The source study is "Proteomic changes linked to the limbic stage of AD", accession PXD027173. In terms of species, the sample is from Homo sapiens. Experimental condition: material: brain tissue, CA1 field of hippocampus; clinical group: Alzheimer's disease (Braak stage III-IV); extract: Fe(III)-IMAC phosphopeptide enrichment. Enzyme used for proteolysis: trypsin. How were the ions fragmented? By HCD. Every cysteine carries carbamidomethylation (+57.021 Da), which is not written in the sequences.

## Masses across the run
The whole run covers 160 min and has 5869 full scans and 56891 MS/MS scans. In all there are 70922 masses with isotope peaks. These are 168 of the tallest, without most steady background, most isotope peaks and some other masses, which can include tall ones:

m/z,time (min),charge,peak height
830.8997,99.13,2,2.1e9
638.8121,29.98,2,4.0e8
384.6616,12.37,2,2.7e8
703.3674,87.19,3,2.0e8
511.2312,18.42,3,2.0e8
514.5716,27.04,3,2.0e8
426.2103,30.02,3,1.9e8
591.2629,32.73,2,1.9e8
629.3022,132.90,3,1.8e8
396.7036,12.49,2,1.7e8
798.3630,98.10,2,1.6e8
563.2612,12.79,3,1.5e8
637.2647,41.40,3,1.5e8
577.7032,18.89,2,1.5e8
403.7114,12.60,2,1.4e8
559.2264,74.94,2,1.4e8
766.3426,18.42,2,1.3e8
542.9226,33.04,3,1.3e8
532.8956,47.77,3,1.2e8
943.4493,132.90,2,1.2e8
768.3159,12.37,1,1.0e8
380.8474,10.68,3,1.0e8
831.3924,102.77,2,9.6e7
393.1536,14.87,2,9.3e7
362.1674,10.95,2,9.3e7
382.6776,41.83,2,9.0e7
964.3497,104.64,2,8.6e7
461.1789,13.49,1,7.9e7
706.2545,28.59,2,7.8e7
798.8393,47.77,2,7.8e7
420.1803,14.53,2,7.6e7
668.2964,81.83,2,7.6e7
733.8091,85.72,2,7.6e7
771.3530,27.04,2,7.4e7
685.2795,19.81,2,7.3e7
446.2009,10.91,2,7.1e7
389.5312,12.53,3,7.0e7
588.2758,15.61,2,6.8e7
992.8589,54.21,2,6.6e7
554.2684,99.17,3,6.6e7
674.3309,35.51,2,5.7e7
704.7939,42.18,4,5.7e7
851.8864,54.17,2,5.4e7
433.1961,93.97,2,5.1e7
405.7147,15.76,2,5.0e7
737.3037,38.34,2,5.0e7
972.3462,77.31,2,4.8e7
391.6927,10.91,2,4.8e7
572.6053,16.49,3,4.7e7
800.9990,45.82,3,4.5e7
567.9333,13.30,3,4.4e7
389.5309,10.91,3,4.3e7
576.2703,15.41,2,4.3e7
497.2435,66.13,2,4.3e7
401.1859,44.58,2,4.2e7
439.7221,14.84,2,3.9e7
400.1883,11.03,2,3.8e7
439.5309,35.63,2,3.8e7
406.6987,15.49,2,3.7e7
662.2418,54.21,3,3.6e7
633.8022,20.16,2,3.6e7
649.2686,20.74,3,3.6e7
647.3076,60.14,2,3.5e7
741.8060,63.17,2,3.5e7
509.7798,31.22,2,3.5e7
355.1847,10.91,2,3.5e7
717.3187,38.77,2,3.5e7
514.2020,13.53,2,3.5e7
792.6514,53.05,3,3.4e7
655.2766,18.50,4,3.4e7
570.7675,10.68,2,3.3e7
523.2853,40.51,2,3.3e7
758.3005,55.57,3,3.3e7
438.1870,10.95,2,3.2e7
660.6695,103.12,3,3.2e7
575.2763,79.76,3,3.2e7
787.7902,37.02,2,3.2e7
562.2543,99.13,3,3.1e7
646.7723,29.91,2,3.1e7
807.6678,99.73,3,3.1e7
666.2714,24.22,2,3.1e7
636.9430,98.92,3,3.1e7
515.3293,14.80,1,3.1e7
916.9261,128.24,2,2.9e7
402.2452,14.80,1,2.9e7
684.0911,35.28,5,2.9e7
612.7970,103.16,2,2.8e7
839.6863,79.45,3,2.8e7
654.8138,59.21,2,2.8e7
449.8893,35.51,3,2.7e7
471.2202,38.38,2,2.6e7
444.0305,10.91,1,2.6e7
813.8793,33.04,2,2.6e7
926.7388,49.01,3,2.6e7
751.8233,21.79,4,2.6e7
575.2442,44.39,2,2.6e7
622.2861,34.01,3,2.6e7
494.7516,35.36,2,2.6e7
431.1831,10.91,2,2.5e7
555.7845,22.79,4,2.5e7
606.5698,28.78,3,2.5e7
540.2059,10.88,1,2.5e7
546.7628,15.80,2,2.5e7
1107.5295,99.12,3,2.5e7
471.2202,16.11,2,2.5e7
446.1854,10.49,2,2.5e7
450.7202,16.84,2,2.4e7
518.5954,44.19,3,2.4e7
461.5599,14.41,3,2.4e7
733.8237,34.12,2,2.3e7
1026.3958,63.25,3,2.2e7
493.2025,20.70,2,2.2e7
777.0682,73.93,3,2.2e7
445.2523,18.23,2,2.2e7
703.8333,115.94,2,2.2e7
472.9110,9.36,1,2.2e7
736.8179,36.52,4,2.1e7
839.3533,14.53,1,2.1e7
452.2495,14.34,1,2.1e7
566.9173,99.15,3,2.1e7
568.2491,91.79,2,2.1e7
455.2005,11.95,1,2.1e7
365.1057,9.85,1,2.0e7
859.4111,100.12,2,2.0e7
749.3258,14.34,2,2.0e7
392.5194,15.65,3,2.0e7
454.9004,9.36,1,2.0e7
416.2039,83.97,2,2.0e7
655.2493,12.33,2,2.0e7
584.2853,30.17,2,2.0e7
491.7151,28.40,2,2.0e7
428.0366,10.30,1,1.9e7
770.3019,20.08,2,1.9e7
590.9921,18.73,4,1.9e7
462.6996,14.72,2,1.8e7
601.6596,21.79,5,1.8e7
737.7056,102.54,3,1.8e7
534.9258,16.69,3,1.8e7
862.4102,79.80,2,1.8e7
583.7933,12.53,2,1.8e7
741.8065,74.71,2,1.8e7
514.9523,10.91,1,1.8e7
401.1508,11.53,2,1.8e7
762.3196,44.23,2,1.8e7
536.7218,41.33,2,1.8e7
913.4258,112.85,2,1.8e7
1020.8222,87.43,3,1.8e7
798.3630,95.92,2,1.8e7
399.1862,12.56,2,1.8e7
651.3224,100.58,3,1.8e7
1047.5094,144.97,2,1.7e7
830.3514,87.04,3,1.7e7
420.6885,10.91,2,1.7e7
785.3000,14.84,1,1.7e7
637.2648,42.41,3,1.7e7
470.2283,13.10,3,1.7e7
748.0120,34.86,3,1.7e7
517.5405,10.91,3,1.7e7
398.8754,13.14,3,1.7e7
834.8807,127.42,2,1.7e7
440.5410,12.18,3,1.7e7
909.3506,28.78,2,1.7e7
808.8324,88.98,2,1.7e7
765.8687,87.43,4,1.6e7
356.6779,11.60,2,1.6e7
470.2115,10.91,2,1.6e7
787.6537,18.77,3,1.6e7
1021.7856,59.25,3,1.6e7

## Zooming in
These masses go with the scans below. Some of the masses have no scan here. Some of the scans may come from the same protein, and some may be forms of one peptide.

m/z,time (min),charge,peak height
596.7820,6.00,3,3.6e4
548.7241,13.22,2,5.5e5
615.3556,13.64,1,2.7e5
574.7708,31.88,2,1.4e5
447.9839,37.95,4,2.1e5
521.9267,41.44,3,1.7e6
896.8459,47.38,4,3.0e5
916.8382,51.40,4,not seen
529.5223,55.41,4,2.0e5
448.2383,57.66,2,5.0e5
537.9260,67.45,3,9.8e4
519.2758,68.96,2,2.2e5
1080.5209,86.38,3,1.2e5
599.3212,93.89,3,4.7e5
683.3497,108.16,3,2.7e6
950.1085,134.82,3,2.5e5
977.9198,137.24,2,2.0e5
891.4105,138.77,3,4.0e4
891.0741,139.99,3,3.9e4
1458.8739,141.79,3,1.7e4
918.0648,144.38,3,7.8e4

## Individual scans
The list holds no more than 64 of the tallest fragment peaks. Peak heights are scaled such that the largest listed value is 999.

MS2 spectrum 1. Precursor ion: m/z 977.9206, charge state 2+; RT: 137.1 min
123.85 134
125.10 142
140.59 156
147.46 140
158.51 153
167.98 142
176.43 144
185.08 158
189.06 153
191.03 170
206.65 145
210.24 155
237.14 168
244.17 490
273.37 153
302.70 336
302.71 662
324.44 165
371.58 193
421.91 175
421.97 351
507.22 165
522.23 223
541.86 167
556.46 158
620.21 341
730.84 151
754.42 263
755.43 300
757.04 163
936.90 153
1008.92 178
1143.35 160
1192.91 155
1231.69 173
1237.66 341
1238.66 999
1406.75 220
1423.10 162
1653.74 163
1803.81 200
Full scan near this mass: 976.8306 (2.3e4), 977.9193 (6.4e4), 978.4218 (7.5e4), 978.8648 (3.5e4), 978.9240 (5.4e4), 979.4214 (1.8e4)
Hits:
1) S[+79.9663]GSAS[+79.9663]PAPGDTLPWNLPK	tentative
2) SGS[+79.9663]AS[+79.9663]PAPGDTLPWNLPK	doubtful
Protein: Isoform 6 of Dystonin (DST, Q03001-11), if the peptide is right
Matched peaks under the best match:
- 244.17: y2
- 620.21: b7-H3PO4
- 754.42: y6
- 1237.66: y11

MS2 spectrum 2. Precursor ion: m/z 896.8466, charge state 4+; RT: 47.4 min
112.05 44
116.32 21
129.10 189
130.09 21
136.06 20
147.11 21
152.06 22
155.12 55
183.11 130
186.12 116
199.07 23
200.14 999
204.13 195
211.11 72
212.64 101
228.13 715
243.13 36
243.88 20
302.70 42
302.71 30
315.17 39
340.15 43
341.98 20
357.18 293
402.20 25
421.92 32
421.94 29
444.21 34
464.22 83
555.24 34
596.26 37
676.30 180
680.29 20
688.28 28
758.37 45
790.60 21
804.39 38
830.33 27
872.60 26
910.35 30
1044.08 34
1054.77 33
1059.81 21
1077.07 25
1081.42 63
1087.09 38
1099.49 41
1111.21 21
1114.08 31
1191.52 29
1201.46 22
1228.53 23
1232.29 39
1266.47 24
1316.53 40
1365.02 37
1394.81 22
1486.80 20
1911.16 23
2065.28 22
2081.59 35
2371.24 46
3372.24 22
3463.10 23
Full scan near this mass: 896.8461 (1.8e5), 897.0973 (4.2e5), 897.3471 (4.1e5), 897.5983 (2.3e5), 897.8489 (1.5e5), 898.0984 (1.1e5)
Hits:
1) NLESEGKPEDEGS[+79.9663]TEDEGKS[+79.9663]DEEEKPDMEGK	tentative
2) NLESEGKPEDEGST[+79.9663]EDEGKS[+79.9663]DEEEKPDMEGK	doubtful
Protein: Transcription elongation factor A protein-like 5 (TCEAL5, Q5H9L2)
Matched peaks under the best match:
- 129.10: y1-H2O
- 130.09: y1-NH3
- 147.11: y1
- 186.12: y2-H2O
- 200.14: a2
- 204.13: y2
- 211.11: b2-NH3
- 228.13: b2
- 243.13: int. LE
- 315.17: y3-H2O
- 340.15: b3-NH3
- 357.18: b3
- 402.20: int. SEGK
- 444.21: b4
- 464.22: y4
- 555.24: b5-H2O
- 596.26: y10^2
- 676.30: y6
- 688.28: y12-H3PO4^2
- 758.37: b7
- 804.39: y7
- 1099.49: b10
- 1191.52: y10
- 1228.53: b11
- 1365.02: y24-H3PO4^2

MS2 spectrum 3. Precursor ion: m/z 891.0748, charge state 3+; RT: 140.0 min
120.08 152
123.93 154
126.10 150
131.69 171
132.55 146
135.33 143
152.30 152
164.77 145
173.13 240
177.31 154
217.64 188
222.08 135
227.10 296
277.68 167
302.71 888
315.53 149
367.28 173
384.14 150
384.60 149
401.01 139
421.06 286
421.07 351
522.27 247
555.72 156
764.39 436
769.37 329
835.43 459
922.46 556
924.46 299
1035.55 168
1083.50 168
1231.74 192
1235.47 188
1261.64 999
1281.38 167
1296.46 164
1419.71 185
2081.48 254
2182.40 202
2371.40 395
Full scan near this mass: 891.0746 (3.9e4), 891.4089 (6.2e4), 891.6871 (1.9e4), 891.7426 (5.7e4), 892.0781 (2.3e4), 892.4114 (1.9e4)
Hits:
1) LS[+79.9663]LESEGAGEGAAASPELSALEEAFR	tentative
2) LSLES[+79.9663]EGAGEGAAASPELSALEEAFR	tentative
Protein: Tubulin polymerization-promoting protein (TPPP, O94811)
Matched peaks under the best match:
- 120.08: immonium F
- 522.27: y4
- 764.39: y6
- 769.37: b8-H3PO4
- 835.43: y7
- 922.46: y8
- 1035.55: y9
- 1083.50: b12-H3PO4
- 1261.64: y11
- 1419.71: y13

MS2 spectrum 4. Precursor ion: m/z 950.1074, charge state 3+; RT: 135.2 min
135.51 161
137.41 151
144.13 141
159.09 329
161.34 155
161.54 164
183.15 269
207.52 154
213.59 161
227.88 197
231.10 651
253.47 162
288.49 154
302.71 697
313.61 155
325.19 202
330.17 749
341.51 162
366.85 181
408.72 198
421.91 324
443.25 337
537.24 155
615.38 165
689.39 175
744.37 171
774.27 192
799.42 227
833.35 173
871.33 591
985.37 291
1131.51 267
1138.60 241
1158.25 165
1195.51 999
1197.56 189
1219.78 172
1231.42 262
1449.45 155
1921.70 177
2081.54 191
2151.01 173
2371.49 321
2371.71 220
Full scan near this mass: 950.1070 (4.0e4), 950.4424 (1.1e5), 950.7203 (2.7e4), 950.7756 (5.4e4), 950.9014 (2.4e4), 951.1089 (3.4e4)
Hits:
1) TEVLLDQPEIWGSGQPINPSM[+15.9949]ES[+79.9663]PK	fairly confident
2) TEVLLDQPEIWGSGQPINPS[+79.9663]M[+15.9949]ESPK	doubtful
Protein: SH3-containing GRB2-like protein 3-interacting protein 1 (SGIP1, Q9BQI5)
Matched peaks under the best match:
- 159.09: immonium W
- 231.10: b2
- 325.19: int. PIN
- 330.17: b3
- 443.25: b4
- 774.27: y6
- 799.42: b7
- 871.33: y7
- 985.37: y8
- 1131.51: y10-CH4SO
- 1138.60: b10
- 1195.51: y10

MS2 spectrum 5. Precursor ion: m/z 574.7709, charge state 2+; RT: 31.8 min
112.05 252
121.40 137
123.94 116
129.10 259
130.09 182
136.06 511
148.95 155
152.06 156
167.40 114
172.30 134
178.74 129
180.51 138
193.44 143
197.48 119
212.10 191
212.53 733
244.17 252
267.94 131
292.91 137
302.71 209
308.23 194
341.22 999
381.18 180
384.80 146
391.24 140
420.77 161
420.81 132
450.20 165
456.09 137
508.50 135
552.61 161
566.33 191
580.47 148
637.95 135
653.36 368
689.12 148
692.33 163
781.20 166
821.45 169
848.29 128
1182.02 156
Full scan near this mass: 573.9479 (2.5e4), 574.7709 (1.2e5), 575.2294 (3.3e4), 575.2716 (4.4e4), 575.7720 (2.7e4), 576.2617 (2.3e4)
Hits:
1) QTS[+79.9663]VSGPAPPK	leaning
2) QT[+79.9663]SVSGPAPPK	doubtful
Protein: Synapsin-1 (SYN1, P17600)
Matched peaks under the best match:
- 129.10: y1-H2O
- 130.09: y1-NH3
- 212.10: b2-H2O
- 244.17: y2
- 341.22: y3
- 566.33: y6
- 653.36: y7
- 821.45: y9-H3PO4

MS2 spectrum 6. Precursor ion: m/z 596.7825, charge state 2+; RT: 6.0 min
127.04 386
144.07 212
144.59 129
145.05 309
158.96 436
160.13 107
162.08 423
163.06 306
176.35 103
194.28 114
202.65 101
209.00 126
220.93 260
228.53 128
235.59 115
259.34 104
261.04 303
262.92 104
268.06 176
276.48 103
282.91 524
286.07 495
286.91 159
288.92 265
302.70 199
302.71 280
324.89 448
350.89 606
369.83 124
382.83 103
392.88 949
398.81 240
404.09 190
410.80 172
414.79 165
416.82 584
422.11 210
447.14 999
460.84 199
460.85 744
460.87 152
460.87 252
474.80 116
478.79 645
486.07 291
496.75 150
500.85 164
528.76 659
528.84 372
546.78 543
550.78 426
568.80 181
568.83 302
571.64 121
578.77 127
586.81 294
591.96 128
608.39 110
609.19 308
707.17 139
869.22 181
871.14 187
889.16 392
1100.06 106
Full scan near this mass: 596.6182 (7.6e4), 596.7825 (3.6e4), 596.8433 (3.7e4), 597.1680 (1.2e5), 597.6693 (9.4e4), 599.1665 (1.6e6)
Hits: unidentified

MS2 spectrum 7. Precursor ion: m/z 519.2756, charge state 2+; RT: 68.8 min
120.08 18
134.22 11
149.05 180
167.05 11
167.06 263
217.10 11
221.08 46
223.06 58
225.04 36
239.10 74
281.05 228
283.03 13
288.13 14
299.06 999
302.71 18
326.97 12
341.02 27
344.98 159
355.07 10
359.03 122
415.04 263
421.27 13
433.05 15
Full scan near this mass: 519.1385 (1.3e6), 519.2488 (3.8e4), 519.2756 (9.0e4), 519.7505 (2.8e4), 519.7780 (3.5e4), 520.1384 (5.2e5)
Hits:
1) FSAVALCKAA	tentative
Protein: Ubiquitin carboxyl-terminal hydrolase isozyme L1 (UCHL1, P09936), if the peptide is right
Matched peaks:
- 120.08: immonium F
- 217.10: b2-H2O
- 288.13: b3-H2O

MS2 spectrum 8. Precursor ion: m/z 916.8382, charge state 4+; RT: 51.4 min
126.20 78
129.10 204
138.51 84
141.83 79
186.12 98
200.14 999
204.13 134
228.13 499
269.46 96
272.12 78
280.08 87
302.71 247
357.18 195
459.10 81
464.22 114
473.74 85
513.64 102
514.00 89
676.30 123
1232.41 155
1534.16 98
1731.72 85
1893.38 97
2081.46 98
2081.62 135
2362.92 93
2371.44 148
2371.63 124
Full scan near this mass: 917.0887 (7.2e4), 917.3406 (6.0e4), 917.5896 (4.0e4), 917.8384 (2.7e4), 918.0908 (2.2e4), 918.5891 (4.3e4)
Hits:
1) NLES[+79.9663]EGKPEDEGS[+79.9663]TEDEGKS[+79.9663]DEEEKPDMEGK	doubtful
2) NLESEGKPEDEGS[+79.9663]T[+79.9663]EDEGKS[+79.9663]DEEEKPDMEGK	doubtful
3) NLES[+79.9663]EGKPEDEGST[+79.9663]EDEGKS[+79.9663]DEEEKPDMEGK	doubtful
4) NLES[+79.9663]EGKPEDEGS[+79.9663]T[+79.9663]EDEGKSDEEEKPDMEGK	doubtful
Protein: Transcription elongation factor A protein-like 5 (TCEAL5, Q5H9L2), if the peptide is right
Matched peaks under the best match:
- 129.10: y1-H2O
- 186.12: y2-H2O
- 200.14: a2
- 204.13: y2
- 228.13: b2
- 357.18: b3
- 464.22: y4
- 676.30: y6

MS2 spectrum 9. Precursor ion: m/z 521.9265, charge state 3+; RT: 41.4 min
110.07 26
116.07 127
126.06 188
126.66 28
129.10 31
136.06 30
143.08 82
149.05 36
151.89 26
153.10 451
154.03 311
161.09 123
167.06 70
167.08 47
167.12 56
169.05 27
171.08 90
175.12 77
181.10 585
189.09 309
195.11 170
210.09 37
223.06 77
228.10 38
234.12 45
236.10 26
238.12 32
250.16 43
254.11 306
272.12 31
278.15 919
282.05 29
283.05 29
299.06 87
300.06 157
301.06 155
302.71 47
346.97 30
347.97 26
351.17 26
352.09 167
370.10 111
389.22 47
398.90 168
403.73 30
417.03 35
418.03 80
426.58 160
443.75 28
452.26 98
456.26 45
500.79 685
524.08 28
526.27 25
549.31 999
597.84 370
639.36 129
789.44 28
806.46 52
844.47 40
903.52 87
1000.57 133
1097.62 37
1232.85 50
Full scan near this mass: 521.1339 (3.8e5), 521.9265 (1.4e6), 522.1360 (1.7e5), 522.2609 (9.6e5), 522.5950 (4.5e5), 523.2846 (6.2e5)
Hits:
1) STT[+79.9663]PPPPPPRPPSR	confident
Protein: SH3-containing GRB2-like protein 3-interacting protein 1 (SGIP1, Q9BQI5)
Matched peaks:
- 161.09: a2
- 167.12: int. PP-CO
- 171.08: b2-H2O
- 175.12: y1
- 189.09: b2
- 195.11: int. PP
- 272.12: b3-H3PO4
- 352.09: b3-H2O
- 370.10: b3
- 389.22: int. PPPP
- 398.90: y11^3
- 403.73: y7^2
- 443.75: y8-NH3^2
- 452.26: y8^2
- 456.26: y4
- 500.79: y9^2
- 549.31: y10^2
- 597.84: y11^2
- 639.36: y12-H3PO4^2
- 789.44: y7-NH3
- 806.46: y7
- 903.52: y8
- 1000.57: y9
- 1097.62: y10

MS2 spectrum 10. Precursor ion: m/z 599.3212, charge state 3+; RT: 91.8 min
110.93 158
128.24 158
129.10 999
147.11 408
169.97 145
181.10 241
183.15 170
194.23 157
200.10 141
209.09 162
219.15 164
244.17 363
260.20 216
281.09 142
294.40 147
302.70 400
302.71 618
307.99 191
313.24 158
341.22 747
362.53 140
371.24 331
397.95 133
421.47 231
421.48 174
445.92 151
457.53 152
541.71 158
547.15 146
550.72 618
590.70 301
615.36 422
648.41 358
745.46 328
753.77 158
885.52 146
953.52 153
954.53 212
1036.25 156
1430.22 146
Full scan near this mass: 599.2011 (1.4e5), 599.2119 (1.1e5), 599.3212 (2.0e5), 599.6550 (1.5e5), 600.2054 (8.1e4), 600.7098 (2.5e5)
Hits:
1) LTRPFPTGT[+79.9663]PPPLPPK	leaning
2) LTRPFPT[+79.9663]GTPPPLPPK	doubtful
Protein: SH3-containing GRB2-like protein 3-interacting protein 1 (SGIP1, Q9BQI5)
Matched peaks under the best match:
- 129.10: y1-H2O
- 147.11: y1
- 244.17: y2
- 341.22: y3
- 371.24: b3
- 615.36: b5
- 648.41: y6
- 745.46: y7
- 885.52: y9-H3PO4
- 953.52: b9-H3PO4

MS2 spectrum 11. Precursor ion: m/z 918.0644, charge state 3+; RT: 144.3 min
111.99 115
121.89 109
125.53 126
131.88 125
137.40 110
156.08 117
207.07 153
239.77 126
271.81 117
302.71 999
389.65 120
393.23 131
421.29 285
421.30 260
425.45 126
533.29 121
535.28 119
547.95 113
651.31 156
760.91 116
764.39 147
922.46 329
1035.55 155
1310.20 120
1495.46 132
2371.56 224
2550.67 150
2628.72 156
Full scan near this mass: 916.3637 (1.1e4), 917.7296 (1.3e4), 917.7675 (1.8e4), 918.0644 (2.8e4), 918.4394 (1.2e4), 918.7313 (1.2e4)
Hits:
1) LS[+79.9663]LESEGAGEGAAAS[+79.9663]PELSALEEAFR selected as M+1	doubtful
2) LSLES[+79.9663]EGAGEGAAAS[+79.9663]PELSALEEAFR selected as M+1	doubtful
Protein: Tubulin polymerization-promoting protein (TPPP, O94811), if the peptide is right
Matched peaks under the best match:
- 393.23: y3
- 651.31: y5
- 764.39: y6
- 922.46: y8
- 1035.55: y9

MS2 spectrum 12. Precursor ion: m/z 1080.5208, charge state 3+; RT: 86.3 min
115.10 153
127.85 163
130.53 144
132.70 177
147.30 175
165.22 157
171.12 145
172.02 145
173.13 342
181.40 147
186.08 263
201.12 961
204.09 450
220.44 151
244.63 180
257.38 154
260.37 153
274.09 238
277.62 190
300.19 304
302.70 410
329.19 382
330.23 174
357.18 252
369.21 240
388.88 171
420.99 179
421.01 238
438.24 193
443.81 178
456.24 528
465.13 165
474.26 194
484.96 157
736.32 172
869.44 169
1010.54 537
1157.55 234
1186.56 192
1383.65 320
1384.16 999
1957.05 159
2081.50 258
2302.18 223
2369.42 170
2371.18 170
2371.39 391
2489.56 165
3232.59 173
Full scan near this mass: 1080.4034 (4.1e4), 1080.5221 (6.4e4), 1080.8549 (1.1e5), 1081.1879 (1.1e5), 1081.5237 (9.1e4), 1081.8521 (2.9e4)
Hits:
1) TVVSSPGPGSGPGPGTTSGASS[+79.9663]PARPATPLVPCR	doubtful
2) TVVSSPGPGSGPGPGTTSGAS[+79.9663]SPARPATPLVPCR	doubtful
3) TVVSSPGPGSGPGPGTTS[+79.9663]GASSPARPATPLVPCR	doubtful
Protein: SH3-containing GRB2-like protein 3-interacting protein 1 (SGIP1, Q9BQI5), if the peptide is right
Matched peaks under the best match:
- 173.13: a2
- 201.12: b2
- 300.19: b3
- 357.18: int. PGTT
- 369.21: b4-H2O
- 456.24: b5-H2O
- 474.26: b5
- 869.44: b10
- 1010.54: y9
- 1157.55: y23^2
- 1383.65: y29^2
- 1384.16: y29^2+i

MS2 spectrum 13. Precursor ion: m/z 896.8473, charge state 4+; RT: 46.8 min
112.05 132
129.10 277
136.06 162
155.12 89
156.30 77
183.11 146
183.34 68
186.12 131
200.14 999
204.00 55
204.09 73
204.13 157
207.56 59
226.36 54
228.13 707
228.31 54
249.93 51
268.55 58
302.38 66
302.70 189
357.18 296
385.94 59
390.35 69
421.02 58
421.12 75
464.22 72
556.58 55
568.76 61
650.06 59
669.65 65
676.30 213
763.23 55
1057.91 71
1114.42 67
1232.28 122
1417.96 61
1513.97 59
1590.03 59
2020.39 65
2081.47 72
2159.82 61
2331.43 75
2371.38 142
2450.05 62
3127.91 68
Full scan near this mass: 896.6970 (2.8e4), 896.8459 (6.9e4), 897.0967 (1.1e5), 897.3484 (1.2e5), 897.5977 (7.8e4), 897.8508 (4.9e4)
Hits:
1) NLESEGKPEDEGST[+79.9663]EDEGKS[+79.9663]DEEEKPDMEGK	doubtful
2) NLESEGKPEDEGS[+79.9663]TEDEGKS[+79.9663]DEEEKPDMEGK	doubtful
3) NLES[+79.9663]EGKPEDEGSTEDEGKS[+79.9663]DEEEKPDMEGK	doubtful
4) NLES[+79.9663]EGKPEDEGS[+79.9663]TEDEGKSDEEEKPDMEGK	doubtful
Protein: Transcription elongation factor A protein-like 5 (TCEAL5, Q5H9L2), if the peptide is right
Matched peaks under the best match:
- 129.10: y1-H2O
- 186.12: y2-H2O
- 200.14: a2
- 204.13: y2
- 228.13: b2
- 357.18: b3
- 464.22: y4
- 676.30: y6
- 1057.91: y18-H3PO4^2

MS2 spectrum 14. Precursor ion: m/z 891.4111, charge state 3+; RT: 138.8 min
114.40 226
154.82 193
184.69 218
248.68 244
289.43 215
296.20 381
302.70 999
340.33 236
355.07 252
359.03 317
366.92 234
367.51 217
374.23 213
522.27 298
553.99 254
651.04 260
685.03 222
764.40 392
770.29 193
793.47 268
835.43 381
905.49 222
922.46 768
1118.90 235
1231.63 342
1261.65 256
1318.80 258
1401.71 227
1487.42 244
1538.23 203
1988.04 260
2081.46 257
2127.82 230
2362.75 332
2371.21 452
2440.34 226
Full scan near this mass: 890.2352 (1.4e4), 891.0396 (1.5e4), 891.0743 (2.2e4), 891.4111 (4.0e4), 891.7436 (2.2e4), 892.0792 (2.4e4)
Hits:
1) LSLESEGAGEGAAAS[+79.9663]PELSALEEAFR selected as M+1	tentative
Protein: Tubulin polymerization-promoting protein (TPPP, O94811), if the peptide is right
Matched peaks:
- 296.20: b3-H2O
- 522.27: y4
- 764.40: y6
- 835.43: y7
- 922.46: y8
- 1261.65: y11
- 1401.71: y13-H3PO4

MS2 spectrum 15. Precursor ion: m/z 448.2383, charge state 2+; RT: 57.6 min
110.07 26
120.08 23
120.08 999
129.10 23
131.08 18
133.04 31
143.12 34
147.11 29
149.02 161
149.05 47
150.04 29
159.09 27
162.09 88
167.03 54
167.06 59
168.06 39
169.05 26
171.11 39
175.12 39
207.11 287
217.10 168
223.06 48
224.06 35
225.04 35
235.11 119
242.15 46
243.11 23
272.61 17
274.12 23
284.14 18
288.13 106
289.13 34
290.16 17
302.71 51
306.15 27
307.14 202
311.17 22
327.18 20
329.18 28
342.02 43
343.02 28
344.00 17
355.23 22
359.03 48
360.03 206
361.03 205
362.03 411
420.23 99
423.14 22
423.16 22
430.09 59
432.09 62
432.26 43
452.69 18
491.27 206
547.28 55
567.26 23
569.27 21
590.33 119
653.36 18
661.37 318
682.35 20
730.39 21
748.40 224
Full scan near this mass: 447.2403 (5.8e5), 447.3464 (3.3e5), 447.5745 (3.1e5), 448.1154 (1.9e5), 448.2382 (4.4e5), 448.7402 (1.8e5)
Hits:
1) FSAVALCK	confident
Protein: Ubiquitin carboxyl-terminal hydrolase isozyme L1 (UCHL1, P09936)
Matched peaks:
- 120.08: immonium F
- 129.10: y1-H2O
- 133.04: immonium C(cam)
- 143.12: int. AV-CO
- 147.11: y1
- 171.11: int. AV
- 207.11: a2
- 217.10: b2-H2O
- 235.11: b2
- 242.15: int. AVA
- 274.12: int. LC
- 288.13: b3-H2O
- 289.13: y2-H2O
- 306.15: b3
- 307.14: y2
- 329.18: int. SAVA
- 355.23: int. AVAL
- 420.23: y3
- 491.27: y4
- 590.33: y5
- 661.37: y6
- 730.39: y7-H2O
- 748.40: y7

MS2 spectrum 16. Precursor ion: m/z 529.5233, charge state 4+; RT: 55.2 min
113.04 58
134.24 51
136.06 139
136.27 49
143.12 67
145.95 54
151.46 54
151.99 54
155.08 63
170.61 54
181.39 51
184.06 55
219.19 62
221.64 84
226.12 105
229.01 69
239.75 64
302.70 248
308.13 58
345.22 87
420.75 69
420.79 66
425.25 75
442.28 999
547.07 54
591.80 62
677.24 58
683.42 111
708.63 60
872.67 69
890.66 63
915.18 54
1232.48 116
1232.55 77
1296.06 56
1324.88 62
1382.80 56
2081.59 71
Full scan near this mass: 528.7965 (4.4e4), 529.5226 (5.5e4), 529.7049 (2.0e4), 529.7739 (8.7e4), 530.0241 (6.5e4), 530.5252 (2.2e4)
Hits:
1) DASPGRGSHGQTPSPGALPLGR	tentative
Protein: Synapsin-1 (SYN1, P17600), if the peptide is right
Matched peaks:
- 221.64: y4^2
- 226.12: int. PGA
- 345.22: y3
- 425.25: y4-NH3
- 442.28: y4
- 683.42: y7

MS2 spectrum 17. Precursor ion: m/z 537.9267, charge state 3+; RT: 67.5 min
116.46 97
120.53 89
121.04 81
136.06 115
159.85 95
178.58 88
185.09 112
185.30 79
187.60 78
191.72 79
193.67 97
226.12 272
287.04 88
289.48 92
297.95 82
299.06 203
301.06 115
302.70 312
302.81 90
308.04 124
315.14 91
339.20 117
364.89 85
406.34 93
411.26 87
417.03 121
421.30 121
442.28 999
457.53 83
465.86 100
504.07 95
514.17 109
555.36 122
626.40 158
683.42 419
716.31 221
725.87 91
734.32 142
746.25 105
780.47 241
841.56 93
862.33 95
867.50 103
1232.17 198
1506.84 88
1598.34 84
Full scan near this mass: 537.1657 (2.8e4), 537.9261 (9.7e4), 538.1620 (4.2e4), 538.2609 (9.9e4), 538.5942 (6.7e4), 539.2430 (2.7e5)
Hits:
1) GSHGQT[+79.9663]PSPGALPLGR	leaning
2) GS[+79.9663]HGQTPSPGALPLGR	doubtful
3) GSHGQTPS[+79.9663]PGALPLGR	doubtful
Protein: Synapsin-1 (SYN1, P17600)
Matched peaks under the best match:
- 226.12: int. PGA
- 339.20: int. PGAL
- 442.28: y4
- 555.36: y5
- 626.40: y6
- 683.42: y7
- 734.32: b8-H3PO4
- 780.47: y8
- 867.50: y9

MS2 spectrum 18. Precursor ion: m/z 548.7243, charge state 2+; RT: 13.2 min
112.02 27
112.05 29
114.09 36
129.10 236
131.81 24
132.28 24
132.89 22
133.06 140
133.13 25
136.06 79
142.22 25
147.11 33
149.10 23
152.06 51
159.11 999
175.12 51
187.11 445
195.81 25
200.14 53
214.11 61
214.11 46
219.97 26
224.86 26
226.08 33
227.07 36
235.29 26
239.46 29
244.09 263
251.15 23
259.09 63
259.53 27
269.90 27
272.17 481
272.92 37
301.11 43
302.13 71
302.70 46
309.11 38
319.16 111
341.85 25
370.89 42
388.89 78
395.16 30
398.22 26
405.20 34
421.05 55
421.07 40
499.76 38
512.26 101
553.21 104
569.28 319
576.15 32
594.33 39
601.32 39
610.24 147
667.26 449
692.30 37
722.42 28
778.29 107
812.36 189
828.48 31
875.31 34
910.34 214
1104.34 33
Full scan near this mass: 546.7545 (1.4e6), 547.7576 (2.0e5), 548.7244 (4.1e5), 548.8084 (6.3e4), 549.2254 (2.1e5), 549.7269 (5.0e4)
Hits:
1) SVDQGGGGS[+79.9663]PR	confident
Protein: Ubiquitin carboxyl-terminal hydrolase 24 (USP24, Q9UPU5)
Matched peaks:
- 159.11: a2
- 175.12: y1
- 187.11: b2
- 244.09: int. DQ
- 272.17: y2
- 301.11: int. DQG
- 302.13: b3
- 398.22: y4-H3PO4
- 512.26: y6-H3PO4
- 553.21: y5
- 569.28: y7-H3PO4
- 610.24: y6
- 667.26: y7
- 778.29: y8-NH3
- 812.36: y9-H3PO4
- 910.34: y9

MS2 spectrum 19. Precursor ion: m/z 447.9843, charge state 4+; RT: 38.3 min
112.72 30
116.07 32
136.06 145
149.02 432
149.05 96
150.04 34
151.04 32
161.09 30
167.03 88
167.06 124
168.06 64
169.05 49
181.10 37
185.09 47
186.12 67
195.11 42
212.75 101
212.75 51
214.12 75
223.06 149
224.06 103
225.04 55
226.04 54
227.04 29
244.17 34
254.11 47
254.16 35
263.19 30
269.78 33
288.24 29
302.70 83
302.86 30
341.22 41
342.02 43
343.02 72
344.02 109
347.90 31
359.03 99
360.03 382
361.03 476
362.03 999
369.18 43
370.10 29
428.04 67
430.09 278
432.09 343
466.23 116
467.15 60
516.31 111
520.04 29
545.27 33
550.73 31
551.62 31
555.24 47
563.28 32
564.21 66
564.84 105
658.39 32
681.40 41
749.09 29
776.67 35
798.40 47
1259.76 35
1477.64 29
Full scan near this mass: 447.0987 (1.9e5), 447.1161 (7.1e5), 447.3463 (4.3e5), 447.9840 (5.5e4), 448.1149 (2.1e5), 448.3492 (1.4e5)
Hits:
1) S[+79.9663]TTPPPPPPRPPSRPK	tentative
2) STT[+79.9663]PPPPPPRPPSRPK	doubtful
3) ST[+79.9663]TPPPPPPRPPSRPK	doubtful
Protein: SH3-containing GRB2-like protein 3-interacting protein 1 (SGIP1, Q9BQI5)
Matched peaks under the best match:
- 244.17: y2
- 369.18: b4-H3PO4
- 370.10: b3
- 466.23: b5-H3PO4
- 467.15: b4
- 516.31: y9^2
- 563.28: b6-H3PO4
- 564.21: b5
- 564.84: y10^2
- 681.40: y6

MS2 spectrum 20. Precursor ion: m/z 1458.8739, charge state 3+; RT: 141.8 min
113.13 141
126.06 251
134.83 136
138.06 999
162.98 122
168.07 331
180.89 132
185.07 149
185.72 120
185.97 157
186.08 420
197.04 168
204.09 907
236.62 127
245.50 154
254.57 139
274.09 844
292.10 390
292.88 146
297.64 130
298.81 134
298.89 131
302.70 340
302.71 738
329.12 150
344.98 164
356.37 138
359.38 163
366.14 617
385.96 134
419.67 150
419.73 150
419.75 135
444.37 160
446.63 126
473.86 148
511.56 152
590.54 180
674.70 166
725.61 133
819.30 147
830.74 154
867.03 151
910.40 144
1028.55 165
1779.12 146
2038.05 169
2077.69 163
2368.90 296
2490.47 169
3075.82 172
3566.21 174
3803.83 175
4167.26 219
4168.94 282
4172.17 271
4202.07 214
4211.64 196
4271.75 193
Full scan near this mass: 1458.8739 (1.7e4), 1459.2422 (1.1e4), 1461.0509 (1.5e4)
Hits: unidentified

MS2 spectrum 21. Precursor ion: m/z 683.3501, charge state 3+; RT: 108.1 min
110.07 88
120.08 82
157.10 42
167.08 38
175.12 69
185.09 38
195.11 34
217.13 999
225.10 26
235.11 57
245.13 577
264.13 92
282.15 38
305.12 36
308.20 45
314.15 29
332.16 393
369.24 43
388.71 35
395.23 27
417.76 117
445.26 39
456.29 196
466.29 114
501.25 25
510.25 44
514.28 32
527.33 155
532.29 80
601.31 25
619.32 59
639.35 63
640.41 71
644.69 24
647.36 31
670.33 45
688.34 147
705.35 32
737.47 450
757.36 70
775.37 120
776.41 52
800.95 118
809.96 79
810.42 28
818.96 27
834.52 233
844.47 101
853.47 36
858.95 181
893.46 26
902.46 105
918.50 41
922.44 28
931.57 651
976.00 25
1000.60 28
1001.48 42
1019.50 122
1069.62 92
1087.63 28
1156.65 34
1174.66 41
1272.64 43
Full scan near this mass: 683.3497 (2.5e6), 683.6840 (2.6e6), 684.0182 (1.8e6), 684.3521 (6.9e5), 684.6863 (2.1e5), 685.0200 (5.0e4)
Hits:
1) PFSPPIHSSS[+79.9663]PPPIAPLAR	leaning
2) PFSPPIHSS[+79.9663]SPPPIAPLAR	doubtful
3) PFSPPIHS[+79.9663]SSPPPIAPLAR	doubtful
Protein: SH3-containing GRB2-like protein 3-interacting protein 1 (SGIP1, Q9BQI5)
Matched peaks under the best match:
- 110.07: immonium H
- 120.08: immonium F
- 157.10: int. SP-CO
- 167.08: int. SP-H2O
- 175.12: y1
- 185.09: int. SP
- 195.11: int. PP
- 217.13: a2
- 225.10: int. HS
- 235.11: int. FS
- 245.13: b2
- 264.13: int. SPP-H2O
- 282.15: int. SPP
- 308.20: int. PPI
- 314.15: b3-H2O
- 332.16: b3
- 369.24: y7^2
- 388.71: b7^2
- 395.23: int. SPPI
- 417.76: y8^2
- 445.26: int. PPIH
- 456.29: y4
- 466.29: y9^2
- 510.25: b10-H3PO4^2
- 527.33: y5
- 532.29: int. PPIHS
- 619.32: int. PPIHSS
- 639.35: b6
- 640.41: y6
- 705.35: y13^2
- 737.47: y7
- 776.41: b7
- 809.96: y16-H3PO4^2
- 810.42: y15^2
- 834.52: y8
- 853.47: y17-H3PO4^2
- 858.95: y16^2
- 893.46: y17-H2O^2
- 902.46: y17^2
- 931.57: y9
- 976.00: y18^2
- 1000.60: y10-H3PO4
- 1019.50: b10-H3PO4
- 1087.63: y11-H3PO4
- 1174.66: y12-H3PO4
- 1272.64: y12

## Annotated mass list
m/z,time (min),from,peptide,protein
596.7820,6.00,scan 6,unknown,-
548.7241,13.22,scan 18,SVDQGGGGS[+79.9663]PR,USP24
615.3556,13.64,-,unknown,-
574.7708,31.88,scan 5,QTS[+79.9663]VSGPAPPK (site uncertain),SYN1
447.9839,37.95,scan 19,S[+79.9663]TTPPPPPPRPPSRPK (site uncertain),SGIP1
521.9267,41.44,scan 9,STT[+79.9663]PPPPPPRPPSR,SGIP1
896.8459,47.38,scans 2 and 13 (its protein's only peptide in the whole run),NLESEGKPEDEGS[+79.9663]TEDEGKS[+79.9663]DEEEKPDMEGK (site uncertain),TCEAL5 (rests on one peptide)
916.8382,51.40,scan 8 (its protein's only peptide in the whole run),NLES[+79.9663]EGKPEDEGS[+79.9663]TEDEGKS[+79.9663]DEEEKPDMEGK (only a guess),"TCEAL5, if the peptide is right (rests on one peptide)"
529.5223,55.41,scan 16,DASPGRGSHGQTPSPGALPLGR (uncertain),"SYN1, if the peptide is right"
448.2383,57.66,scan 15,FSAVALCK,UCHL1
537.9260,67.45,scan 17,GSHGQT[+79.9663]PSPGALPLGR (site uncertain),SYN1
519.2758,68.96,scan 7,FSAVALCKAA (uncertain),"UCHL1, if the peptide is right"
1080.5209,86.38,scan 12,TVVSSPGPGSGPGPGTTSGASS[+79.9663]PARPATPLVPCR (only a guess),"SGIP1, if the peptide is right"
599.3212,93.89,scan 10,LTRPFPTGT[+79.9663]PPPLPPK (site uncertain),SGIP1
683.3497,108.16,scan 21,PFSPPIHSSS[+79.9663]PPPIAPLAR (site uncertain),SGIP1
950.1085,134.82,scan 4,TEVLLDQPEIWGSGQPINPSM[+15.9949]ES[+79.9663]PK (site uncertain),SGIP1
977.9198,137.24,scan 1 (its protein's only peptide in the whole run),S[+79.9663]GSAS[+79.9663]PAPGDTLPWNLPK (only a guess),"DST, if the peptide is right (rests on one peptide)"
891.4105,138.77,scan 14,LSLESEGAGEGAAAS[+79.9663]PELSALEEAFR selected as M+1 (uncertain),"TPPP, if the peptide is right"
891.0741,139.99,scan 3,LS[+79.9663]LESEGAGEGAAASPELSALEEAFR (site uncertain),TPPP
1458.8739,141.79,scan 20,unknown,-
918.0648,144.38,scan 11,LS[+79.9663]LESEGAGEGAAAS[+79.9663]PELSALEEAFR selected as M+1 (only a guess),"TPPP, if the peptide is right"

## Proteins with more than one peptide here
- Scans 4, 9, 10, 19 and 21: 5 peptides of SH3-containing GRB2-like protein 3-interacting protein 1 (SGIP1, Q9BQI5). These scans cover residues 214-254, 455-470 and 484-502 of its 828 residues. Scan 12 may belong here too.
- Scans 5 and 17: 2 peptides of Synapsin-1 (SYN1, P17600). These scans cover residues 431-446 and 566-576 of its 705 residues. Scan 16 may belong here too.